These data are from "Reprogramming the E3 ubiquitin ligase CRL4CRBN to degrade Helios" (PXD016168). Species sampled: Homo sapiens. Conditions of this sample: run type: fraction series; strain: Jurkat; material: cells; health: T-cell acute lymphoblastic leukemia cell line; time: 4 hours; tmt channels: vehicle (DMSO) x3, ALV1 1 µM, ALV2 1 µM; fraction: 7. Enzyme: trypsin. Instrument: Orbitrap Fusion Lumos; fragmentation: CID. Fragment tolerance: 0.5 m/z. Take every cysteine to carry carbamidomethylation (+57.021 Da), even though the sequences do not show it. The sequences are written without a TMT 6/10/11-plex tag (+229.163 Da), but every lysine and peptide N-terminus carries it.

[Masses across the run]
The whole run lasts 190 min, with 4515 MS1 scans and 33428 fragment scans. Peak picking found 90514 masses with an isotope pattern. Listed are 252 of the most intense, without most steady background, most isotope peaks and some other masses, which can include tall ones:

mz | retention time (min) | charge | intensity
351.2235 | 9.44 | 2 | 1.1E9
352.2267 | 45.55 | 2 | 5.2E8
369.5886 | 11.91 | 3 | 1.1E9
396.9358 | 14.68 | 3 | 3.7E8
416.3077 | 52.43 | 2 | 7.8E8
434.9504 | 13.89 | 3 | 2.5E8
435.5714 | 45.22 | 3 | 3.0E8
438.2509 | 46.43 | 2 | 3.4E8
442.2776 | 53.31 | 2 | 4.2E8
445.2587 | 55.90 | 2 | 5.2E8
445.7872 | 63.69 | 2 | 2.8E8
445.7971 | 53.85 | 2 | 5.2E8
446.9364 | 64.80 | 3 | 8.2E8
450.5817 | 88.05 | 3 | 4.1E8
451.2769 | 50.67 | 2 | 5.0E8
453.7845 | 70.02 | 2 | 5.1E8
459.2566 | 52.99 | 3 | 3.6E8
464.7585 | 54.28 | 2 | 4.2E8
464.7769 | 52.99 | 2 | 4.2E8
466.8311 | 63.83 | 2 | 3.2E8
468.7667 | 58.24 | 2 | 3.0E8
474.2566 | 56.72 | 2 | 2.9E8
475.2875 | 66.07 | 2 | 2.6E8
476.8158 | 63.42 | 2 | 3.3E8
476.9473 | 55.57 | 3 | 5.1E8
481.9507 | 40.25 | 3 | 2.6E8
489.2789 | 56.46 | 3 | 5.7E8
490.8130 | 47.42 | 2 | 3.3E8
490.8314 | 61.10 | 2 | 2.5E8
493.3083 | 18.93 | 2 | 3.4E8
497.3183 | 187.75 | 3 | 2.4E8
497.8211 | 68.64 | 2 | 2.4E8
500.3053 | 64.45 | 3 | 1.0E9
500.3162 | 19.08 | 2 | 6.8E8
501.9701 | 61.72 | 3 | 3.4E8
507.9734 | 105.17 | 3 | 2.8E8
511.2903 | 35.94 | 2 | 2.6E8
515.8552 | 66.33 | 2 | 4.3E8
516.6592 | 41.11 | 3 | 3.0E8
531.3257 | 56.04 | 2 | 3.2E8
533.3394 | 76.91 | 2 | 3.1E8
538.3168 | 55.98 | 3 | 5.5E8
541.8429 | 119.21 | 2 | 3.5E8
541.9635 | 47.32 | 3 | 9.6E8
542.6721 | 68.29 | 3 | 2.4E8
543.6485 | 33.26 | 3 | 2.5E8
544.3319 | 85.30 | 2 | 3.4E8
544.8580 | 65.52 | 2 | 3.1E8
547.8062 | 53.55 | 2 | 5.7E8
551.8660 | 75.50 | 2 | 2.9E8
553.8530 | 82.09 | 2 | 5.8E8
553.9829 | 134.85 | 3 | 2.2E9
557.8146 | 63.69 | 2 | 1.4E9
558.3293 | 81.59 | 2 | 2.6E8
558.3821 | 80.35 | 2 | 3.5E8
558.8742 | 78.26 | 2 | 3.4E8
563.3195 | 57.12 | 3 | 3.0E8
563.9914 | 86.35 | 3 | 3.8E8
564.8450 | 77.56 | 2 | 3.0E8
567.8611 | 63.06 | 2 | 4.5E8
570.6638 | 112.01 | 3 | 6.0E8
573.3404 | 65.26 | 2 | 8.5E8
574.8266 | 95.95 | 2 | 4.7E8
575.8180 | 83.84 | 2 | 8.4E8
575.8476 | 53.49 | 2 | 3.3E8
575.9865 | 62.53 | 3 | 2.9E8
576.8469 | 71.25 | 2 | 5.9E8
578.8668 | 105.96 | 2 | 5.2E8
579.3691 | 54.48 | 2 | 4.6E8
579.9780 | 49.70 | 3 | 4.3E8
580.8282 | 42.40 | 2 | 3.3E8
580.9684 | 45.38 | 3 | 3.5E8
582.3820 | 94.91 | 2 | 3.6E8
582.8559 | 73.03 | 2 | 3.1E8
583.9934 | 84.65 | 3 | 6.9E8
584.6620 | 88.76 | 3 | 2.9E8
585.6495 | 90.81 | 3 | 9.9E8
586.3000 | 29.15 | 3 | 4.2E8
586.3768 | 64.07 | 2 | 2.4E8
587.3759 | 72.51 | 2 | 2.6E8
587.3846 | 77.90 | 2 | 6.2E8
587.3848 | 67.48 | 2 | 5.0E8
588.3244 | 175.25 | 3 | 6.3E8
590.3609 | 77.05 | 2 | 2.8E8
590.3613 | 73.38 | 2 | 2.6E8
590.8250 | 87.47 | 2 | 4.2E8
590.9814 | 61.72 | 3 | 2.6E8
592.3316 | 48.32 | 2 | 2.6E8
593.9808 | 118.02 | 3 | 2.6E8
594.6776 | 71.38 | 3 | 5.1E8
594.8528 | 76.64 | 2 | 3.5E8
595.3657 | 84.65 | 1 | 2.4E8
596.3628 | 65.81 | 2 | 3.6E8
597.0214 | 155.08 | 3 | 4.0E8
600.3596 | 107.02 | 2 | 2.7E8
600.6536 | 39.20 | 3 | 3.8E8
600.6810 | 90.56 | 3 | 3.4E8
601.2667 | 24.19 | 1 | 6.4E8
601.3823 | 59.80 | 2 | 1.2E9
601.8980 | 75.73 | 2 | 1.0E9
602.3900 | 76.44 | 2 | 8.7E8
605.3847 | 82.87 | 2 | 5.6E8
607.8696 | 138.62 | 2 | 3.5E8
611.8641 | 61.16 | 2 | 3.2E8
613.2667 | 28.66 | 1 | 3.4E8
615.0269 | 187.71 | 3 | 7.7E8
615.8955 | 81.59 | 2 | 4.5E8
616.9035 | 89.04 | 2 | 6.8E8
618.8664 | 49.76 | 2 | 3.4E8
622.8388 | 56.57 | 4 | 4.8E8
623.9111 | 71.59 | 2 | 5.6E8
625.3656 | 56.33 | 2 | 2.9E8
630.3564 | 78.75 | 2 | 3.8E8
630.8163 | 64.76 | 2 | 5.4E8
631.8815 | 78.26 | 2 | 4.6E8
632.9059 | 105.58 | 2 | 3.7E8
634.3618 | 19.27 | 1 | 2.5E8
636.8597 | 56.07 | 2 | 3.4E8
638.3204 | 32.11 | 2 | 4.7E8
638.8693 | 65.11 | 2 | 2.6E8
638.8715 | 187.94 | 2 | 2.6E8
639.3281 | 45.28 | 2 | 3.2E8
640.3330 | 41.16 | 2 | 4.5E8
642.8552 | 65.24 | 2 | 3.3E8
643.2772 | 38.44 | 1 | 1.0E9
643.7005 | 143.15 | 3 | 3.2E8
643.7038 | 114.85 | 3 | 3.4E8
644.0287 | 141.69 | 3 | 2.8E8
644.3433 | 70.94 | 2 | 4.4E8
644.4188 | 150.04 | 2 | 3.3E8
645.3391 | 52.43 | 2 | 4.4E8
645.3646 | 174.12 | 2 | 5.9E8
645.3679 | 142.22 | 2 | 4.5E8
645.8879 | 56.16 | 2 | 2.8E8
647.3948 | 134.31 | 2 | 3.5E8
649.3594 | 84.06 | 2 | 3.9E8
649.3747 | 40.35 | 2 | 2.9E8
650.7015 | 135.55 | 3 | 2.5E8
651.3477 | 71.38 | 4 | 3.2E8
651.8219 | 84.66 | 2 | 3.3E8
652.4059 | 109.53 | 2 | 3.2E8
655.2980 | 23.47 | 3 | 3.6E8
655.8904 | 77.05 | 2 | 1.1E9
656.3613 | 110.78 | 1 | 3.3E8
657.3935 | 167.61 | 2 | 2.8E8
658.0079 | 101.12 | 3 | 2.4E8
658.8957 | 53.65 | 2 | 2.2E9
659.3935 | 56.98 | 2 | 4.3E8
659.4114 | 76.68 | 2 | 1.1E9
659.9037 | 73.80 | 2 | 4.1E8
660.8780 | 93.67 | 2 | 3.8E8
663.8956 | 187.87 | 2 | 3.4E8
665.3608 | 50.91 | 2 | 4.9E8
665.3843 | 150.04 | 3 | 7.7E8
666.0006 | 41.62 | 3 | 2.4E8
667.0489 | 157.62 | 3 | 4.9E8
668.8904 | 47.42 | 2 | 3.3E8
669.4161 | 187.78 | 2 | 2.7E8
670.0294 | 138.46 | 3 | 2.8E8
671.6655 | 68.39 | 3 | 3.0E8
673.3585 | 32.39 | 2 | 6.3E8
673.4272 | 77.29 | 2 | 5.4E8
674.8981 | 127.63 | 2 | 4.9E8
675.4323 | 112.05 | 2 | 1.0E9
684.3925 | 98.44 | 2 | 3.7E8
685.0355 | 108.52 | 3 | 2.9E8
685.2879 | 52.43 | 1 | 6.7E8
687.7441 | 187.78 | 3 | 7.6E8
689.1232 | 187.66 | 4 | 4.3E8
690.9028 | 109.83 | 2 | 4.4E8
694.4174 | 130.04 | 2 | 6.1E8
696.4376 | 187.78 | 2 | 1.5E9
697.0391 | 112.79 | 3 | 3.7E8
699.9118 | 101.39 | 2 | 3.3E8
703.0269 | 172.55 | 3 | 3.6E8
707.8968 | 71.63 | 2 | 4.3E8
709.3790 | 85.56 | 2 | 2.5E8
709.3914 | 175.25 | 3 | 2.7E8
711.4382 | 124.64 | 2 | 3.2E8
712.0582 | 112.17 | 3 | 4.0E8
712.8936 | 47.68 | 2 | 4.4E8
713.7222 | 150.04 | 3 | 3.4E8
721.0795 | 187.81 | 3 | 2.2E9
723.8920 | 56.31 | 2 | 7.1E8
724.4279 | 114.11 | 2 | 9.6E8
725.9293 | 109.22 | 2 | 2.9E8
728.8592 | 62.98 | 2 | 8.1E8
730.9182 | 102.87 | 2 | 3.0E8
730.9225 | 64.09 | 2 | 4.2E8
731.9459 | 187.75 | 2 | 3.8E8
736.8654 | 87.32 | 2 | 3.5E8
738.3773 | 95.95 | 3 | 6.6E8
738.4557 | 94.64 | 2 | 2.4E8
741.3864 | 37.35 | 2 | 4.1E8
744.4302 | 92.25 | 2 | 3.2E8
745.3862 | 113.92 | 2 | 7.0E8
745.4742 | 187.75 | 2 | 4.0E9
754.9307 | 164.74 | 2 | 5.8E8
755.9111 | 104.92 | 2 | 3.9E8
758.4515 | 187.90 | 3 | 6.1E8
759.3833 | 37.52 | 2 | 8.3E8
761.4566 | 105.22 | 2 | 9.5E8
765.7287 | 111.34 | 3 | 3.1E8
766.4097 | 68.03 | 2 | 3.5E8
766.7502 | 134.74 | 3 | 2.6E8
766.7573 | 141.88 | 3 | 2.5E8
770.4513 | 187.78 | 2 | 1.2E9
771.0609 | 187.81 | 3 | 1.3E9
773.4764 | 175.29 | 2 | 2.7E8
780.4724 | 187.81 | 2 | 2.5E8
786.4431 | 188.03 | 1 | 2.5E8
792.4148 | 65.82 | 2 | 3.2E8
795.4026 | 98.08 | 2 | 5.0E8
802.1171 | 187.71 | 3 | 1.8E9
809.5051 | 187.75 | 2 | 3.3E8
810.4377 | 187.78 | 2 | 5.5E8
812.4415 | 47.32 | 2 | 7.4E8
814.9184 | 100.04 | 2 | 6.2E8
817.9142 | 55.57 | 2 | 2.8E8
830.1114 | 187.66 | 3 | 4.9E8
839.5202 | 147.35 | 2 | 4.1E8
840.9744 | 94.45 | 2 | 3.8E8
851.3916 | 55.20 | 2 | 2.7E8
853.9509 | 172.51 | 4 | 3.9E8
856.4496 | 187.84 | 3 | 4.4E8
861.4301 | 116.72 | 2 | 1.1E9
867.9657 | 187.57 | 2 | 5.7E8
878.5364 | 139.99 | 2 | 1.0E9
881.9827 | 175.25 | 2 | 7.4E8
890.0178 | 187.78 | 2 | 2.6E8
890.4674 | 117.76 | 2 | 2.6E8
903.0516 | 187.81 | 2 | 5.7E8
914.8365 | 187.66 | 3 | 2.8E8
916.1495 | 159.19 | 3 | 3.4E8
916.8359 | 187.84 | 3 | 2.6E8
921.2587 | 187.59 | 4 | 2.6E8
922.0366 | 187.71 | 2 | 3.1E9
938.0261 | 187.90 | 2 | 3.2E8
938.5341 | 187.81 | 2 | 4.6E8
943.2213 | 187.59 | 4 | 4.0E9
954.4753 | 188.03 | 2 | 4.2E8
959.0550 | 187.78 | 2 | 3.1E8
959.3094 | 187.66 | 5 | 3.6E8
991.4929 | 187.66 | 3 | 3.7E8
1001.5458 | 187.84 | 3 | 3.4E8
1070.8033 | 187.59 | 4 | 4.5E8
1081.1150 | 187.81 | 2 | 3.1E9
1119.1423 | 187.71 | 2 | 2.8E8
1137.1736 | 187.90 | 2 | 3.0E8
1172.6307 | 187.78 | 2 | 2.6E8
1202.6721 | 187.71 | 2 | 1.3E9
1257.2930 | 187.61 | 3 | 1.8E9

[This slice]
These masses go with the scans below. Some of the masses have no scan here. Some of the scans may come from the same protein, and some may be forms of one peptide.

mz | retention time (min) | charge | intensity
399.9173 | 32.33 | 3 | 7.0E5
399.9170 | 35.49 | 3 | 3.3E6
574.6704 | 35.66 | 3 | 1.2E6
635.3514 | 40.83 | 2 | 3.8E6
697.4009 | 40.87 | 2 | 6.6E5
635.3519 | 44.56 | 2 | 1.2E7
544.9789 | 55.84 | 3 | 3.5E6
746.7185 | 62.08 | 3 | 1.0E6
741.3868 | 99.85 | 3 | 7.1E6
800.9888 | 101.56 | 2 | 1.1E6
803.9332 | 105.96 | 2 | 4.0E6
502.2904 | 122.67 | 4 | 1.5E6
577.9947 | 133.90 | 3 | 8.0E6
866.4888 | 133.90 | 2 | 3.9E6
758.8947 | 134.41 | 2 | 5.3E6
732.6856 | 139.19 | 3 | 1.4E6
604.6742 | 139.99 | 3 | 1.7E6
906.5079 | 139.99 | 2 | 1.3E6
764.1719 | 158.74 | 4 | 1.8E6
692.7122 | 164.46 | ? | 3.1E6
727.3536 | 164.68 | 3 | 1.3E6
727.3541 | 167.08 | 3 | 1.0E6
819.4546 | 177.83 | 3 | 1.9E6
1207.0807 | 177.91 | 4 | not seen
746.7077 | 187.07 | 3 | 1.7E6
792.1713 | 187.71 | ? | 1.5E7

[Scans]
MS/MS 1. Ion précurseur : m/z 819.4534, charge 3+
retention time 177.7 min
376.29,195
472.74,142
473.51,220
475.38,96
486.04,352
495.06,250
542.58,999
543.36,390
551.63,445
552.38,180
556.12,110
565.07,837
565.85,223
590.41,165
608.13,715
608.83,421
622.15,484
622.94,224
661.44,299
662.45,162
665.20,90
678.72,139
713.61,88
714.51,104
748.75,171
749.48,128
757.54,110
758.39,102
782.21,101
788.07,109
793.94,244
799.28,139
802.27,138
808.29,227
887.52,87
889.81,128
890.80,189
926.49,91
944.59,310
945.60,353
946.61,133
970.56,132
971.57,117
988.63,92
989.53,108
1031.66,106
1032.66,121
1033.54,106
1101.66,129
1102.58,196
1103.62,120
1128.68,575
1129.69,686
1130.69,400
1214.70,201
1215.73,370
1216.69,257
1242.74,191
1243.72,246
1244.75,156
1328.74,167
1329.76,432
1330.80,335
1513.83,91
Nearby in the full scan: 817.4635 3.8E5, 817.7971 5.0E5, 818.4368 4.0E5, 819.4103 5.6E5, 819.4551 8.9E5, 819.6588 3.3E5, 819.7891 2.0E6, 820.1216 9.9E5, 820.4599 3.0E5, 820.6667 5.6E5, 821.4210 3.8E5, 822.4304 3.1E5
Proposed sequence: GPCTLETLINPSPSVADVK
Probability correct: 99%
Could also be: none close
Peak labels: 376.29 [y1]; 475.38 [y2]; 565.07 [y9^2]; 590.41 [y3]; 608.13 [b9^2]; 622.15 [y10^2]; 661.44 [y4]; 662.45 [y4 M+1]; 665.20 [b10^2]; 678.72 [y11^2]; 713.61 [b11^2]; 887.52 [b6]; 926.49 [y7-H2O]; 944.59 [y7]; 970.56 [b7-H2O]; 988.63 [b7]; 1031.66 [y8]; 1101.66 [b8]; 1128.68 [y9]; 1214.70 [b9]; 1242.74 [y10]; 1328.74 [b10]

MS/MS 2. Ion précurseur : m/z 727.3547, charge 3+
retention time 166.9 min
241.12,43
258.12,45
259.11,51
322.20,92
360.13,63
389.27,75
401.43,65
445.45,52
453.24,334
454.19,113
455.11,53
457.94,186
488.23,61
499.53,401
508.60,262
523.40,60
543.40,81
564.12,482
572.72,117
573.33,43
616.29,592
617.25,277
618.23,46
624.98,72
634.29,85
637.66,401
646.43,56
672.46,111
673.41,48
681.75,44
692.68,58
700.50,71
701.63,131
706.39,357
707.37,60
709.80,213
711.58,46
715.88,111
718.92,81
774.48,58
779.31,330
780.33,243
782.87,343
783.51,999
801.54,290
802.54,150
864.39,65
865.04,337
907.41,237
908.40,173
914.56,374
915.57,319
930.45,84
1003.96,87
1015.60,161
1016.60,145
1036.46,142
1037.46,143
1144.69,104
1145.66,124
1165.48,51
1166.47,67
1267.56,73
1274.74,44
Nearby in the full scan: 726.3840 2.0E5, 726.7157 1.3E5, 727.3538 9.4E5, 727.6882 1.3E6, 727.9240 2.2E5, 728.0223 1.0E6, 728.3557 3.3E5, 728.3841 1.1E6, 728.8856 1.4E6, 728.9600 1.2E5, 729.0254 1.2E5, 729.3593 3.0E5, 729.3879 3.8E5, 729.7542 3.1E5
Proposed sequence: TLVEEITEEQYYMM(ox)R
Probability correct: 85%
Could also be: TLVEEITEEQYYM(ox)MR, 15%
The doubt is over which residue is modified.
Peak labels, assuming the first: 322.20 [y2]; 453.24 [y3]; 454.19 [y3 M+1]; 457.94 [b6^2]; 499.53 [b7-H2O^2]; 508.60 [b7^2]; 543.40 [b3]; 564.12 [b8-H2O^2]; 572.72 [b8^2]; 616.29 [y4]; 617.25 [y4 M+1]; 637.66 [b9^2]; 672.46 [b4]; 673.41 [b4 M+1]; 701.63 [b10^2]; 779.31 [y5]; 782.87 [b11^2]; 801.54 [b5]; 802.54 [b5 M+1]; 864.39 [b12^2]; 907.41 [y6]; 908.40 [y6 M+1]; 914.56 [b6]; 930.45 [b13^2]; 1003.96 [b14^2]; 1015.60 [b7]; 1036.46 [y7]; 1144.69 [b8]; 1165.48 [y8]

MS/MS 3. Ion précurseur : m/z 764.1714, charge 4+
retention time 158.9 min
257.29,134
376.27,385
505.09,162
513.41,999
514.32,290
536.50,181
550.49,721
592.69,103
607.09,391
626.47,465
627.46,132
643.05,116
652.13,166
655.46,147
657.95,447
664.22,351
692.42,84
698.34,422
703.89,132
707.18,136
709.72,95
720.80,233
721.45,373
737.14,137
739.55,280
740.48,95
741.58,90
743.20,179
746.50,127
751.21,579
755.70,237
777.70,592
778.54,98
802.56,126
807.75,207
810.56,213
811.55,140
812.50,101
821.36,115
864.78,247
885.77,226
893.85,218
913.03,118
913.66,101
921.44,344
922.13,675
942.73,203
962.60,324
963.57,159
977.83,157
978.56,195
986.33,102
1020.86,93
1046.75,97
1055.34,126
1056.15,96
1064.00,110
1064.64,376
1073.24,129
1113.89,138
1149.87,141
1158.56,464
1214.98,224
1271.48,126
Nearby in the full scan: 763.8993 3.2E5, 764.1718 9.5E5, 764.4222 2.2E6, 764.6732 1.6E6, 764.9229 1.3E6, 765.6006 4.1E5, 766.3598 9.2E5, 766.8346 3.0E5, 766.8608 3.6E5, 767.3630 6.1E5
Proposed sequence: QLLAFCHINNISENSSSVALLHK
Probability correct: 99%
Could also be: none close
Peak labels: 257.29 [y2^2]; 376.27 [y1]; 513.41 [y2]; 514.32 [y2 M+1]; 550.49 [b7^2]; 607.09 [b8^2]; 626.47 [y3]; 627.46 [y3 M+1]; 643.05 [y10^2]; 655.46 [b4]; 664.22 [b9^2]; 698.34 [y17^3]; 739.55 [y4]; 740.48 [y4 M+1]; 751.21 [y12^2]; 777.70 [b11^2]; 802.56 [b5]; 807.75 [y13^2]; 810.56 [y5]; 811.55 [y5 M+1]; 864.78 [y14^2]; 885.77 [b13^2]; 921.44 [y15^2]; 942.73 [b14^2]; 962.60 [b6]; 963.57 [b6 M+1]; 986.33 [b15^2]; 1046.75 [y17^2]; 1073.24 [b17^2]; 1158.56 [b19^2]; 1214.98 [b20^2]; 1271.48 [b21^2]

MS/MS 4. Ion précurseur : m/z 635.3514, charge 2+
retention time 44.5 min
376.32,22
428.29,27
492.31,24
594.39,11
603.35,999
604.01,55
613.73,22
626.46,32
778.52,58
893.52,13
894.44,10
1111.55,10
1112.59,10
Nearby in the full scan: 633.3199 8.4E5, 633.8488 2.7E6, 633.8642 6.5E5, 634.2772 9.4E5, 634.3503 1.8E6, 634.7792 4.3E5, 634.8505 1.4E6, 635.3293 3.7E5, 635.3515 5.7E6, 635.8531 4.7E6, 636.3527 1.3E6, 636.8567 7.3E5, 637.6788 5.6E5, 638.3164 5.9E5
Proposed sequence: M(ox)DMGTIK
Probability correct: 50%
Could also be: M(ox)DGMTIK, 35%
Another sequence also explains some of the peaks.
Peak labels, assuming the first: 376.32 [y1]; 492.31 [b2]; 626.46 [parent-H2O^2]; 778.52 [y5]; 893.52 [y6]; 894.44 [b6]

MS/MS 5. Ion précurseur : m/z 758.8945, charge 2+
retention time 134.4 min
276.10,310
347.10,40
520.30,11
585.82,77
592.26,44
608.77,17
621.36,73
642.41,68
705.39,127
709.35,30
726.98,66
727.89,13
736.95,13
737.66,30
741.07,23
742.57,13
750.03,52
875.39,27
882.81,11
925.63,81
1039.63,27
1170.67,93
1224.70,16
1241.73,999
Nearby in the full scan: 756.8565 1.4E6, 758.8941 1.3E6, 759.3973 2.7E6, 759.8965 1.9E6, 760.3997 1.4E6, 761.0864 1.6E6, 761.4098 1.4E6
Proposed sequence: QQGVLGLNMAPC
Probability correct: 99%
Could also be: none close
Peak labels: 276.10 [y2]; 347.10 [y3]; 592.26 [y5]; 642.41 [b4]; 705.39 [y6]; 737.66 [b5-H2O]; 750.03 [parent-H2O^2]; 875.39 [y8]; 925.63 [b7]; 1039.63 [b8]; 1170.67 [b9]; 1224.70 [b10-NH3]; 1241.73 [b10]

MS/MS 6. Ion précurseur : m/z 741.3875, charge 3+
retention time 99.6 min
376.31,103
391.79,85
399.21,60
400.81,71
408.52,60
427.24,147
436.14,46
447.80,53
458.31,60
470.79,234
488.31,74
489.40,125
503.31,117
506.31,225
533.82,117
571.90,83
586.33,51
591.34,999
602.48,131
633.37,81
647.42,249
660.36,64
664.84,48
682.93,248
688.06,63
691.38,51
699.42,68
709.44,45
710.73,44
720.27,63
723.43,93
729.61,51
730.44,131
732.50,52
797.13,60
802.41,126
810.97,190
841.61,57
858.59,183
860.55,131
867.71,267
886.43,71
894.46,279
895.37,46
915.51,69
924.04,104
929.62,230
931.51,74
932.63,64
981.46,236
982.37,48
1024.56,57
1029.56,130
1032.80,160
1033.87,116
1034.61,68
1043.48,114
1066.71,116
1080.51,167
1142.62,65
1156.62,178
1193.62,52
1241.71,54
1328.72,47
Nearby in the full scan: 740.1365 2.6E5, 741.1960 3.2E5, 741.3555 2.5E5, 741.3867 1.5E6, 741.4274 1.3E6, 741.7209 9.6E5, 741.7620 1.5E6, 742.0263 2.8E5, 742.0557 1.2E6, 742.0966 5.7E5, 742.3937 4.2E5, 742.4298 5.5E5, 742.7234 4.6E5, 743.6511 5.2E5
Proposed sequence: MPQLTASAIVSPHGDESPR
Probability correct: 99%
Could also be: none close
Peak labels: 399.21 [y7^2]; 447.80 [y8^2]; 458.31 [b2]; 488.31 [y4]; 571.90 [b9^2]; 586.33 [b3]; 660.36 [y6]; 664.84 [b11^2]; 699.42 [b4]; 894.46 [y8]; 895.37 [y8 M+1]; 931.51 [y18^2]; 981.46 [y9]; 982.37 [y9 M+1]; 1024.56 [b18^2]; 1029.56 [b8]; 1080.51 [y10]; 1142.62 [b9]; 1193.62 [y11]; 1241.71 [b10]; 1328.72 [b11]

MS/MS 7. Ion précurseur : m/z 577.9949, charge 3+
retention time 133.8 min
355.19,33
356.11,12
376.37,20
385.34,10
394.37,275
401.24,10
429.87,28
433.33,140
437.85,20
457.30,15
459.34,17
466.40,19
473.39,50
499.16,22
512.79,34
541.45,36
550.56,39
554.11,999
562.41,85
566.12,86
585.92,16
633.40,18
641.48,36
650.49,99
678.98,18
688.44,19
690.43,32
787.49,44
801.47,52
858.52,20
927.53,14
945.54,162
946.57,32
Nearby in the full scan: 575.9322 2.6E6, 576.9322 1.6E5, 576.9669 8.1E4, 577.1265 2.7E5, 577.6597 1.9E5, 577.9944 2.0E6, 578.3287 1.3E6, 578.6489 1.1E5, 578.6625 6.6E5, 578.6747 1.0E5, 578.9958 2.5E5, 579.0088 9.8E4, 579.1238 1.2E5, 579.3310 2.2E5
Proposed sequence: VPDFLGSPGAEGK
Probability correct: 99%
Could also be: none close
Peak labels: 376.37 [y1]; 394.37 [y6^2]; 429.87 [b6^2]; 433.33 [y2]; 437.85 [y7^2]; 473.39 [b7^2]; 512.79 [b8-H2O^2]; 550.56 [b9^2]; 562.41 [y3]; 633.40 [y4]; 641.48 [b11-H2O^2]; 650.49 [b11^2]; 688.44 [b4]; 690.43 [y5]; 787.49 [y6]; 801.47 [b5]; 858.52 [b6]; 945.54 [b7]; 946.57 [b7 M+1]

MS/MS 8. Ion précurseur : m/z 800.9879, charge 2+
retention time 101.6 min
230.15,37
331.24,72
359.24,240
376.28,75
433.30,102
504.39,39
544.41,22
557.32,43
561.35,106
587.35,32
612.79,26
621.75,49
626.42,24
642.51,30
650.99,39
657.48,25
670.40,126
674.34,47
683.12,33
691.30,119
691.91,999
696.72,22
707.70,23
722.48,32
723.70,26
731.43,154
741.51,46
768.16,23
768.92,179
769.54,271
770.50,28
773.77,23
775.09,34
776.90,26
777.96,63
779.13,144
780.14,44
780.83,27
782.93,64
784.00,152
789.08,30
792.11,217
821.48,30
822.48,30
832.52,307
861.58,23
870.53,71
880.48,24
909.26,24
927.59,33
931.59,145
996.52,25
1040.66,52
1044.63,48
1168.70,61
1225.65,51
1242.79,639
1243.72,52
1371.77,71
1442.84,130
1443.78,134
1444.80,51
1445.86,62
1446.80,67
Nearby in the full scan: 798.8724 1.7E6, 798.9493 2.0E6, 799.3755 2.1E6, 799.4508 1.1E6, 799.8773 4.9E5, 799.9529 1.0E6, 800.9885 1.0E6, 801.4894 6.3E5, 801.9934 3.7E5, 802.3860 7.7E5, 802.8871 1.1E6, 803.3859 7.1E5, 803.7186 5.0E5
Proposed sequence: EPTLVTGLQGK
Probability correct: 99%
Could also be: none close
Peak labels: 331.24 [a1]; 359.24 [b1]; 376.28 [y1]; 433.30 [y2]; 544.41 [y3-NH3]; 557.32 [b3]; 561.35 [y3]; 642.51 [a4]; 657.48 [y4-NH3]; 670.40 [b4]; 674.34 [y4]; 731.43 [y5]; 741.51 [a5]; 769.54 [b5]; 770.50 [b5 M+1]; 792.11 [parent-H2O^2]; 832.52 [y6]; 870.53 [b6]; 927.59 [b7]; 931.59 [y7]; 1040.66 [b8]; 1044.63 [y8]; 1168.70 [b9]; 1242.79 [y10]; 1243.72 [y10 M+1]

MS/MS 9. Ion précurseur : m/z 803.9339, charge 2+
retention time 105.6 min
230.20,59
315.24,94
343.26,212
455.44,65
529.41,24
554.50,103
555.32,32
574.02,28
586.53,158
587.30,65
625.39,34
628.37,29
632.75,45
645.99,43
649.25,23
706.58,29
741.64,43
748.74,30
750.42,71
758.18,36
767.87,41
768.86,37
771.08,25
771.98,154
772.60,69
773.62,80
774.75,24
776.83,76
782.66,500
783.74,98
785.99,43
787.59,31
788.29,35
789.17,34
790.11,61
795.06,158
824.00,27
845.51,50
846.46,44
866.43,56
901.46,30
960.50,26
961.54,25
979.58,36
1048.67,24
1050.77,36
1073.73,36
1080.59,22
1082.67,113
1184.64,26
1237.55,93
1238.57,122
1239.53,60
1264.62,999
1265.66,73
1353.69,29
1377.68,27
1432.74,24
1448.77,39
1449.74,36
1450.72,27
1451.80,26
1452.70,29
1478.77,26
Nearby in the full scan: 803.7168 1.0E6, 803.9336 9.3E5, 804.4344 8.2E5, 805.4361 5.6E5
Proposed sequence: IPSTICFGQGAAR
Probability correct: 99%
Could also be: none close
Peak labels: 315.24 [a1]; 343.26 [b1]; 628.37 [b4]; 741.64 [b5]; 795.06 [parent-H2O^2]; 866.43 [y8]; 901.46 [b6]; 979.58 [y9]; 1048.67 [b7]; 1080.59 [y10]; 1264.62 [y12]; 1265.66 [y12 M+1]; 1432.74 [b12]

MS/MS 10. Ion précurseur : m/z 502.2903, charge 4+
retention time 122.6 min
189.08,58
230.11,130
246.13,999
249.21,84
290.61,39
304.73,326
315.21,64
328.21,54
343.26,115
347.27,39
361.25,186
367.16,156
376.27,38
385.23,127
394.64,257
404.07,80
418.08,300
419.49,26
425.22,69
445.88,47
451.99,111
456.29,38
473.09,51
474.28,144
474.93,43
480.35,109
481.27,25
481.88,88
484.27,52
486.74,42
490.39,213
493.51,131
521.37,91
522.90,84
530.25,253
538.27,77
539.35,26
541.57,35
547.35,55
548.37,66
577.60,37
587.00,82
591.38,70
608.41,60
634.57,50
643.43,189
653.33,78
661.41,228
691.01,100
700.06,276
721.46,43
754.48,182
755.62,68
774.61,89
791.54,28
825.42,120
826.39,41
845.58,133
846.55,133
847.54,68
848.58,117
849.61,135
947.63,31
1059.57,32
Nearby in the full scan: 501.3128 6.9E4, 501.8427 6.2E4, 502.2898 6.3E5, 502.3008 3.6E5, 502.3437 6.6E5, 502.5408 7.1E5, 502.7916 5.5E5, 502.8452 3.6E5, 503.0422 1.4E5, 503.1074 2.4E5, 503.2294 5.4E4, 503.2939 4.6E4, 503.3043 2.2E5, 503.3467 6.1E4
Proposed sequence: HLQLLLPHATDIYSR
Probability correct: 99%
Could also be: none close
Peak labels: 304.73 [b3^2]; 361.25 [b4^2]; 367.16 [b1]; 418.08 [b5^2]; 425.22 [y3]; 474.28 [b6^2]; 480.35 [b2]; 481.27 [b2 M+1]; 481.88 [y8^2]; 490.39 [b11^3]; 521.37 [y4-NH3 or y9-H2O^2]; 522.90 [b7^2]; 530.25 [y9^2]; 538.27 [y4]; 539.35 [y4 M+1]; 587.00 [y10^2]; 608.41 [b3]; 643.43 [y11^2]; 653.33 [y5]; 691.01 [y12-H2O^2]; 700.06 [y12^2]; 721.46 [b4]; 754.48 [y6]; 755.62 [y6 M+1]; 791.54 [b12^2]; 825.42 [y7]; 826.39 [y7 M+1]; 947.63 [b6]; 1059.57 [y9]

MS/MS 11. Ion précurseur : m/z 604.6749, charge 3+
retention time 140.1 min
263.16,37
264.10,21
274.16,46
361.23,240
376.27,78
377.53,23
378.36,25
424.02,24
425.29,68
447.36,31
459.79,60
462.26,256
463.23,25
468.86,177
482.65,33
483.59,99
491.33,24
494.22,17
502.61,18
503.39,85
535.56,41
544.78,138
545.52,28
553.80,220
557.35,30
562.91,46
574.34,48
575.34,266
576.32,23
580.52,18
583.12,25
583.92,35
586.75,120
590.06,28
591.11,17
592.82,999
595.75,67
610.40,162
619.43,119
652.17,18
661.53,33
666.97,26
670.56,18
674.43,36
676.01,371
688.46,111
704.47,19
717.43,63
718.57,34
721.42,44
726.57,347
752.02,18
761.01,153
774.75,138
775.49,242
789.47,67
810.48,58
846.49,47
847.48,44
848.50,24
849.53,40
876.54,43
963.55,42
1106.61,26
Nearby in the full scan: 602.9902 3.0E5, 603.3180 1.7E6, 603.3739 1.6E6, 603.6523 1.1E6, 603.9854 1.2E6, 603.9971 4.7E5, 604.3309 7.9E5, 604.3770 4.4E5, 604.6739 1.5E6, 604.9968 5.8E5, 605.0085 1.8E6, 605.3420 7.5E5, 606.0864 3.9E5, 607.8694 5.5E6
Proposed sequence: LSSGFQSSTLLTSVR
Probability correct: 99%
Could also be: none close
Peak labels: 274.16 [y2]; 361.23 [y3]; 459.79 [b7-H2O^2]; 462.26 [y4]; 463.23 [y4 M+1]; 468.86 [b7^2]; 503.39 [b8-H2O^2]; 553.80 [b9-H2O^2]; 562.91 [b9^2]; 574.34 [b4]; 575.34 [y5]; 576.32 [y5 M+1]; 610.40 [b10-H2O^2]; 619.43 [b10^2]; 676.01 [b11^2]; 688.46 [y6]; 717.43 [b12-H2O^2]; 721.42 [b5]; 726.57 [b12^2]; 761.01 [b13-H2O^2]; 789.47 [y7]; 810.48 [b14-H2O^2]; 849.53 [b6]; 876.54 [y8]; 963.55 [y9]; 1106.61 [b9-H2O]

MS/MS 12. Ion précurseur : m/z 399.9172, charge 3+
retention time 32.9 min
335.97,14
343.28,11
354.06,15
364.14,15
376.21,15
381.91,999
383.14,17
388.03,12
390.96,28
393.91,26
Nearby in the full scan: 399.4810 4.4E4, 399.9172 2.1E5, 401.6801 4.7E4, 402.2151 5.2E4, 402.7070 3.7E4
Proposed sequence: unassigned

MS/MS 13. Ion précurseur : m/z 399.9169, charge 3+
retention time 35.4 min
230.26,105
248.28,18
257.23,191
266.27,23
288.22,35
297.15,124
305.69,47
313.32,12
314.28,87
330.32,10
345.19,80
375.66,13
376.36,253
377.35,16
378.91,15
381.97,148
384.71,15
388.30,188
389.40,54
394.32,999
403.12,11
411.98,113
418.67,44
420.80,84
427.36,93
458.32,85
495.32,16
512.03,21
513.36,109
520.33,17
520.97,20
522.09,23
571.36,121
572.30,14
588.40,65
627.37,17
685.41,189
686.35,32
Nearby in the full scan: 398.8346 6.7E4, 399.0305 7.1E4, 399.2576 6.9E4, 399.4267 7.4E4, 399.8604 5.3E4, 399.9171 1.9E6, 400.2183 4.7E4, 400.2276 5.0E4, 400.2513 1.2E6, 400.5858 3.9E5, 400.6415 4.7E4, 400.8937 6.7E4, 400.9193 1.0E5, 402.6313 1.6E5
Proposed sequence: STGLPHK
Probability correct: 20%
Could also be: STGIPHK, 20%
The I/L forms fit the peaks equally well.
Peak labels, assuming the first: 257.23 [y2^2]; 305.69 [y3^2]; 376.36 [y1]; 377.35 [y1 M+1]; 394.32 [parent-H2O^3]; 411.98 [b6^2]; 513.36 [y2]; 588.40 [b4]; 685.41 [b5]; 686.35 [b5 M+1]

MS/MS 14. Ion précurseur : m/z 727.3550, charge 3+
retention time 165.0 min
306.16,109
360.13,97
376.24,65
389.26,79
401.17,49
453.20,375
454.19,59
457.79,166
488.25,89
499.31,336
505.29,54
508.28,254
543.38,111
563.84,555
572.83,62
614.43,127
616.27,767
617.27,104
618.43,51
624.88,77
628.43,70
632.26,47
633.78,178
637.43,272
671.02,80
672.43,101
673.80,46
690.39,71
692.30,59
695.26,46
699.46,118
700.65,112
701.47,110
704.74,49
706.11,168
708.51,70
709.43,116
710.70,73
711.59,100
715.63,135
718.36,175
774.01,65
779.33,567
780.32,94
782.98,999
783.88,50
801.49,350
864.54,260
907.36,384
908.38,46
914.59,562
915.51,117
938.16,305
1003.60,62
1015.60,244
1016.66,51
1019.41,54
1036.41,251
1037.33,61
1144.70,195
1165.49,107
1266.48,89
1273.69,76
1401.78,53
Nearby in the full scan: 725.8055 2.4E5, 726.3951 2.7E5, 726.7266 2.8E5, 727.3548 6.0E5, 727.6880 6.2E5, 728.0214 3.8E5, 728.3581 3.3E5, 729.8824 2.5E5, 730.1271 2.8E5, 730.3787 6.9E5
The same precursor as scan 2, but 2 min earlier. A modification may sit on another residue here, which would move the fragments between the two sites. Recurring here: that scan's b12^2, b14^2, y3, y4, y5, y6, y7 and y8.
Proposed sequence: TLVEEITEEQYYM(ox)MR
Probability correct: 90%
Could also be: TLVEEITEEQYYMM(ox)R, 10%
The doubt is over which residue is modified.
Peak labels, assuming the first: 306.16 [y2]; 453.20 [y3]; 457.79 [b6^2]; 499.31 [b7-H2O^2]; 508.28 [b7^2]; 543.38 [b3]; 563.84 [b8-H2O^2]; 572.83 [b8^2]; 616.27 [y4]; 617.27 [y4 M+1]; 624.88 [y9-H2O^2]; 628.43 [b9-H2O^2]; 633.78 [y9^2]; 637.43 [b9^2]; 672.43 [b4]; 690.39 [y10^2]; 692.30 [b10-H2O^2]; 774.01 [b11-H2O^2]; 779.33 [y5]; 780.32 [y5 M+1]; 782.98 [b11^2]; 801.49 [b5]; 864.54 [b12^2]; 907.36 [y6]; 908.38 [y6 M+1]; 914.59 [b6]; 915.51 [b6 M+1]; 938.16 [b13^2]; 1003.60 [b14^2]; 1015.60 [b7]; 1016.66 [b7 M+1]; 1019.41 [y7-NH3]; 1036.41 [y7]; 1037.33 [y7 M+1]; 1144.70 [b8]; 1165.49 [y8]; 1266.48 [y9]; 1273.69 [b9]; 1401.78 [b10]

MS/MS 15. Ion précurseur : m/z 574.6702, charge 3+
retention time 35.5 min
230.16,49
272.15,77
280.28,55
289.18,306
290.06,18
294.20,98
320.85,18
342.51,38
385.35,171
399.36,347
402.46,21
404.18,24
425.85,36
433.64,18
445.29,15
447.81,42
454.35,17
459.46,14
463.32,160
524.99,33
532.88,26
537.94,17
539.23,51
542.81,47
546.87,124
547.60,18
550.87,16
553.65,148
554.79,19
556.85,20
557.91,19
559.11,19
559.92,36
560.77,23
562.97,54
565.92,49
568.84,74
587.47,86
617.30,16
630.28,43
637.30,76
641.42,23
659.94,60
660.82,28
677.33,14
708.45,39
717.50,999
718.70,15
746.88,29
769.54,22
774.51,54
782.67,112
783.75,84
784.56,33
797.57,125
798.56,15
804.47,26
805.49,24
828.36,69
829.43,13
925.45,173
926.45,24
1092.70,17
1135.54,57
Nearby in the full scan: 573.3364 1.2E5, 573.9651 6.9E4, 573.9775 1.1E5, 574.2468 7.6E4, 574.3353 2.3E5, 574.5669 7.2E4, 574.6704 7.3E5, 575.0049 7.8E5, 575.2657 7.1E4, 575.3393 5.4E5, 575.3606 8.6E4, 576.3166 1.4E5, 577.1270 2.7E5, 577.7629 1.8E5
Proposed sequence: KPLPPTPEDNR
Probability correct: 99%
Could also be: none close
Peak labels: 272.15 [y2-NH3]; 289.18 [y2]; 294.20 [b1^2]; 399.36 [b3^2]; 404.18 [y3]; 447.81 [b4^2]; 463.32 [y8^2]; 546.87 [b6^2]; 587.47 [b1]; 630.28 [y5]; 659.94 [b8^2]; 708.45 [b9-H2O^2]; 717.50 [b9^2]; 769.54 [a3]; 774.51 [b10^2]; 797.57 [b3]; 798.56 [b3 M+1]; 828.36 [y7]; 829.43 [y7 M+1]; 925.45 [y8]; 926.45 [y8 M+1]; 1092.70 [b6]; 1135.54 [y10]

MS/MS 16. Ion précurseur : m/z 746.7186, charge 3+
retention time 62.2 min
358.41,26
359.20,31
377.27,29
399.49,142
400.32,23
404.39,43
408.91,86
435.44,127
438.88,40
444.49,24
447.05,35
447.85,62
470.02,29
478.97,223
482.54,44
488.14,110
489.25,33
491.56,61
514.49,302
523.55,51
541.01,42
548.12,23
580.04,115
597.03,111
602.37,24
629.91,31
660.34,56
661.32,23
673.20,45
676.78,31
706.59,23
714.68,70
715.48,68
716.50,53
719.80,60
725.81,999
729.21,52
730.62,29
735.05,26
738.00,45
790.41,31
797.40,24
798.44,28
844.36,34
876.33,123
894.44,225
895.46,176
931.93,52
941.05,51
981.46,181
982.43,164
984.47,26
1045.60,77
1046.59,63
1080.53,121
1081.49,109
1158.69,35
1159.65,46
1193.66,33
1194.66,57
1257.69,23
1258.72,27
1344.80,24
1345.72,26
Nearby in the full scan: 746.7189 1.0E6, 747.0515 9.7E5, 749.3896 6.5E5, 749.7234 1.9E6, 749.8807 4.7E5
Relative to scan 6, the neutral mass is about 15.99 Da heavier. Shared peaks include that scan's y4, y6, y7^2, y8, y9, y10 and y11. Moved by the same mass, divided by the ion's charge: scan 6's b3 to 602.37, b8 to 1045.60, b9 to 1158.69, b9^2 to 580.04, b10 to 1257.69.
Proposed sequence: M(ox)PQLTASAIVSPHGDESPR
Probability correct: 99%
Could also be: none close
Peak labels: 359.20 [y3]; 377.27 [b1]; 399.49 [y7^2]; 408.91 [b5^2]; 488.14 [y4]; 489.25 [y4 M+1]; 514.49 [b8-H2O^2]; 580.04 [b9^2]; 597.03 [y11^2]; 602.37 [b3]; 660.34 [y6]; 661.32 [y6 M+1]; 797.40 [y7]; 798.44 [b5-H2O]; 876.33 [b15^2 or y8-H2O]; 894.44 [y8]; 981.46 [y9]; 1045.60 [b8]; 1046.59 [b8 M+1]; 1080.53 [y10]; 1158.69 [b9]; 1193.66 [y11]; 1257.69 [b10]; 1344.80 [b11]

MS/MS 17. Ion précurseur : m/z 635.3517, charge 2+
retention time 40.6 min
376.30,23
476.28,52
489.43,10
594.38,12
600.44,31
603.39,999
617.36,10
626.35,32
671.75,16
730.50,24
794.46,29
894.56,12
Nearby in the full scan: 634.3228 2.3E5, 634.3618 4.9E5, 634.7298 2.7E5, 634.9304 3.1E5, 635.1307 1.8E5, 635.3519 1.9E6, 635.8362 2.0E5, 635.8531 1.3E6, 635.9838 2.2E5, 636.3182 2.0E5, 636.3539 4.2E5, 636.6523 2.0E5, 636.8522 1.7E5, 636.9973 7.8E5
Proposed sequence: MDM(ox)GTIK
Probability correct: 45%
Could also be: MDGM(ox)TIK, 30%
Another sequence also explains some of the peaks.
Peak labels, assuming the first: 376.30 [y1]; 476.28 [b2]; 489.43 [y2]; 626.35 [parent-H2O^2]; 794.46 [y5]; 894.56 [b6]

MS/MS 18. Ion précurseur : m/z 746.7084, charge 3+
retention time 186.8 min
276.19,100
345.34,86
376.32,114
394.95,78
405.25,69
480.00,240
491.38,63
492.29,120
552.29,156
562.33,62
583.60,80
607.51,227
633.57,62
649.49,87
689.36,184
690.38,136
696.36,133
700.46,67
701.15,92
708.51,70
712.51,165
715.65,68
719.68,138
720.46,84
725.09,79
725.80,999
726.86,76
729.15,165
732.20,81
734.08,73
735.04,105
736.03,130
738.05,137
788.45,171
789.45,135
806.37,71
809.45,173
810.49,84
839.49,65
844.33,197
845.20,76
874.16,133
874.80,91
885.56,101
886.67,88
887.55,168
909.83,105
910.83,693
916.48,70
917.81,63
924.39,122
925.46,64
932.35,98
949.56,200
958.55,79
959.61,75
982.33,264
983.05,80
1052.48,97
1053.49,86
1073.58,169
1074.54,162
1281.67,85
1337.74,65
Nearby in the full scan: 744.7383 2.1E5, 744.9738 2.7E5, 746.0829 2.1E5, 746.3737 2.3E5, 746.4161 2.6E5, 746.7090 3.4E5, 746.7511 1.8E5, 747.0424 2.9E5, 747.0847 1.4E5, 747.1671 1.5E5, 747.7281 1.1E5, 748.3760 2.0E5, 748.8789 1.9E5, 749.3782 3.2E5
Proposed sequence: M(ox)N(deam)GFIDQIDGIVHFETR
Probability correct: 98%
Could also be: none close
Peak labels: 276.19 [y2]; 345.34 [y5^2]; 394.95 [y6^2]; 405.25 [y3]; 480.00 [y8^2]; 492.29 [b2]; 552.29 [y4]; 689.36 [y5]; 696.36 [b4]; 715.65 [y12^2]; 725.80 [b11^2]; 788.45 [y6]; 809.45 [b5]; 810.49 [b5 M+1]; 844.33 [b13^2]; 874.16 [y15^2]; 924.39 [b6]; 925.46 [b6 M+1]; 958.55 [y8]; 982.33 [b15^2]; 1052.48 [b7]; 1073.58 [y9]; 1337.74 [b10]

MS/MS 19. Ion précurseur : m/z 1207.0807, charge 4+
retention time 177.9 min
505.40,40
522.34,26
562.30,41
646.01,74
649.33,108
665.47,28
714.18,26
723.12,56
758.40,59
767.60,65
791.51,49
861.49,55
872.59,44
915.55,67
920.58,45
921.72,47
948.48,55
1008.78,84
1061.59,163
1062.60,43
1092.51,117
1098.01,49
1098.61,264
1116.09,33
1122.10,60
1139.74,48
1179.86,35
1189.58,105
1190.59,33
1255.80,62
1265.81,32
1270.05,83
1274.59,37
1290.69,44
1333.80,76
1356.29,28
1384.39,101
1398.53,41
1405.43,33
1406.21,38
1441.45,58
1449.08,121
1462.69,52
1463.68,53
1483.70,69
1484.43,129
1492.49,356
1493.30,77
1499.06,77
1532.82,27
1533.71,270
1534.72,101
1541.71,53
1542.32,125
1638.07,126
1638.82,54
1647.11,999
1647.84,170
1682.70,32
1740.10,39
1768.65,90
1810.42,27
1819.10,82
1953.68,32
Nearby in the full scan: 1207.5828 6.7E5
Proposed sequence: TCASPDSIQTGDAPIVSETCEVYVWGSNSSHQLVEGTQEK
Probability correct: 99%
Could also be: none close
Peak labels: 505.40 [y2]; 562.30 [b3]; 649.33 [b4]; 791.51 [y5]; 861.49 [b6]; 915.55 [y15^2]; 920.58 [y6]; 948.48 [b7]; 1008.78 [y16^2]; 1061.59 [b8]; 1062.60 [b8 M+1]; 1092.51 [y27-H2O^3 or y27-NH3^3]; 1098.61 [y27^3]; 1139.74 [y18^2]; 1189.58 [b9]; 1190.59 [b9 M+1]; 1274.59 [b22^2]; 1290.69 [b10]; 1333.80 [y21^2]; 1356.29 [b23^2]; 1384.39 [y22^2]; 1449.08 [y23^2]; 1462.69 [b12]; 1463.68 [b12 M+1]; 1492.49 [y24^2]; 1532.82 [y25-H2O^2]; 1533.71 [b13]; 1534.72 [b13 M+1]; 1541.71 [y25^2]; 1638.07 [y27-H2O^2]; 1647.11 [y27^2]; 1740.10 [y29^2]; 1768.65 [y30^2]; 1819.10 [y31^2]; 1953.68 [b34^2]

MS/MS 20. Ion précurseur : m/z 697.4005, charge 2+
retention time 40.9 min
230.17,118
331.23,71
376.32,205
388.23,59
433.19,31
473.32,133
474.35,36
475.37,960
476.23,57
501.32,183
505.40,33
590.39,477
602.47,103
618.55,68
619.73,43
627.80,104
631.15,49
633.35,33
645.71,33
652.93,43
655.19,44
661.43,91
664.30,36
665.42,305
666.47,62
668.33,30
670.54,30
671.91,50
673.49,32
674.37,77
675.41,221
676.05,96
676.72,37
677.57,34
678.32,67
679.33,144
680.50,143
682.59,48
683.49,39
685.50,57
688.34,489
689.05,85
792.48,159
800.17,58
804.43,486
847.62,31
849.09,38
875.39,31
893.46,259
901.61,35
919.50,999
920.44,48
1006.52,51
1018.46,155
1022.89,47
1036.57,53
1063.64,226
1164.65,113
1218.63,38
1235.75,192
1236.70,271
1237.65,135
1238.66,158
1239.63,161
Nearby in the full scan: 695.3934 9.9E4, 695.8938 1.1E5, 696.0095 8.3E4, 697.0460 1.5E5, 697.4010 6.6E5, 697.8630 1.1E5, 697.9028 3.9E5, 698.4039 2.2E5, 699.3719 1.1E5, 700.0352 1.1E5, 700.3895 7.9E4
Proposed sequence: TGLTSDDVK
Probability correct: 99%
Could also be: none close
Peak labels: 331.23 [b1]; 376.32 [y1]; 388.23 [b2]; 473.32 [a3]; 475.37 [y2]; 476.23 [y2 M+1]; 501.32 [b3]; 590.39 [y3]; 602.47 [b4]; 661.43 [a5]; 688.34 [parent-H2O^2]; 792.48 [y5]; 804.43 [b6]; 875.39 [y6-H2O]; 893.46 [y6]; 901.61 [b7-H2O]; 919.50 [b7]; 920.44 [b7 M+1]; 1006.52 [y7]; 1018.46 [b8]; 1063.64 [y8]

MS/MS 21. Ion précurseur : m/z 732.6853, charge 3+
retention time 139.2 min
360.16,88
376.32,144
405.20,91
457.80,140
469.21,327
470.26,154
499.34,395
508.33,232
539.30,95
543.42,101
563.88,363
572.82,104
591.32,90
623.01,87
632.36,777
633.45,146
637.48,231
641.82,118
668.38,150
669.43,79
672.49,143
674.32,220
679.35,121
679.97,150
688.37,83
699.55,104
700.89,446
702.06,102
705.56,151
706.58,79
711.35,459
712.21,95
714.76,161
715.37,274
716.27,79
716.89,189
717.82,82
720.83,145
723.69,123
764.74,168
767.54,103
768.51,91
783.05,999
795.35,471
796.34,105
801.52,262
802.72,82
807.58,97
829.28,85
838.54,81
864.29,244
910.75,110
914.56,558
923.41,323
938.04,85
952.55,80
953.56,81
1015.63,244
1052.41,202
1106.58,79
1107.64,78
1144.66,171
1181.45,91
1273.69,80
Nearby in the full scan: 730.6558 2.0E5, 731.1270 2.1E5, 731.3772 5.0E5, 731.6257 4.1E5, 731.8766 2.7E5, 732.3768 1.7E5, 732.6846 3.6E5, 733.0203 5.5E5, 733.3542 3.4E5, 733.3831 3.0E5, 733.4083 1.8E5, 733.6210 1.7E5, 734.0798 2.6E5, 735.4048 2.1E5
Compared with scan 14, the neutral mass is about 15.99 Da heavier. Shared peaks include scan 14's b7, b7^2, b8, b8^2, b9, b9^2, b11^2 and b13^2. Moved by the same mass: that scan's y3 to 469.21, y4 to 632.36, y5 to 795.35, y6 to 923.41, y7 to 1052.41.
Proposed sequence: TLVEEITEEQYYM(ox)M(ox)R
Probability correct: 99%
Could also be: none close
Peak labels: 469.21 [y3]; 499.34 [b7-H2O^2]; 508.33 [b7^2]; 543.42 [b3]; 563.88 [b8-H2O^2]; 572.82 [b8^2]; 591.32 [y8^2]; 632.36 [y4]; 633.45 [y4 M+1]; 637.48 [b9^2]; 641.82 [y9^2]; 672.49 [b4]; 783.05 [b11^2]; 795.35 [y5]; 796.34 [y5 M+1]; 801.52 [b5]; 914.56 [b6]; 923.41 [y6]; 938.04 [b13^2]; 1015.63 [b7]; 1052.41 [y7]; 1144.66 [b8]; 1181.45 [y8]; 1273.69 [b9]

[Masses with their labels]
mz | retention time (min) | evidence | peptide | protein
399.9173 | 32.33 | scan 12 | no label | -
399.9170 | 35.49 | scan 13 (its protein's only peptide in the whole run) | STGLPHK (only a guess) | HUNK (or a close relative), if the peptide is right (rests on one peptide)
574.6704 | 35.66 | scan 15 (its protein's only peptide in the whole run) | KPLPPTPEDNR | ITK (rests on one peptide)
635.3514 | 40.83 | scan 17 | MDM(ox)GTIK (only a guess) | -
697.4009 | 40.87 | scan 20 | TGLTSDDVK | HERC1
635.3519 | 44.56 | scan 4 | M(ox)DMGTIK (only a guess) | -
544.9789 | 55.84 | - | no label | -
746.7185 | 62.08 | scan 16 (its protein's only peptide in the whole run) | M(ox)PQLTASAIVSPHGDESPR | TAF6L (rests on one peptide)
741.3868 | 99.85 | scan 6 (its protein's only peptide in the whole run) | MPQLTASAIVSPHGDESPR | TAF6L (rests on one peptide)
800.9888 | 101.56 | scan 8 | EPTLVTGLQGK | HERC1
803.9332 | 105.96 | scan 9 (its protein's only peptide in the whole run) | IPSTICFGQGAAR | ZNF511 (rests on one peptide)
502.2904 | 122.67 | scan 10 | HLQLLLPHATDIYSR | HERC1
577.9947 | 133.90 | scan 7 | VPDFLGSPGAEGK | IFT140
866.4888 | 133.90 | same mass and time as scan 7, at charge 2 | VPDFLGSPGAEGK | IFT140
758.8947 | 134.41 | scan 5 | QQGVLGLNMAPC | HERC1
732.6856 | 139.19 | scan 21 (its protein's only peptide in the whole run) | TLVEEITEEQYYM(ox)M(ox)R | THEMIS (or a close relative) (rests on one peptide)
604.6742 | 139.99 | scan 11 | LSSGFQSSTLLTSVR | HERC1
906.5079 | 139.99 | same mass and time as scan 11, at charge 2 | LSSGFQSSTLLTSVR | HERC1
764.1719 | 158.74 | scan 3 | QLLAFCHINNISENSSSVALLHK | HERC1
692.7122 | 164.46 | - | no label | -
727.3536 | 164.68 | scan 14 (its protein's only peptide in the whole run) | TLVEEITEEQYYM(ox)MR (site uncertain) | THEMIS (or a close relative) (rests on one peptide)
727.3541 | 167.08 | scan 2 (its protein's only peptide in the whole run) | TLVEEITEEQYYMM(ox)R (site uncertain) | THEMIS (or a close relative) (rests on one peptide)
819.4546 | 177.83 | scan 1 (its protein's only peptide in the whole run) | GPCTLETLINPSPSVADVK | RALGAPA2 (rests on one peptide)
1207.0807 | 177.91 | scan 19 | TCASPDSIQTGDAPIVSETCEVYVWGSNSSHQLVEGTQEK | HERC1
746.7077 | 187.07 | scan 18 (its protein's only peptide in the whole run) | M(ox)N(deam)GFIDQIDGIVHFETR | COPS4 (rests on one peptide)
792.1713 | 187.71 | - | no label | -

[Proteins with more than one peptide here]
- Scans 3, 5, 8, 10, 11, 19 and 20: 7 peptides of Probable E3 ubiquitin-protein ligase HERC1 (HERC1, Q15751). These scans cover residues 353-392, 995-1032, 1664-1678, 2442-2450, 3838-3849 and 4333-4343 of its 4861 residues.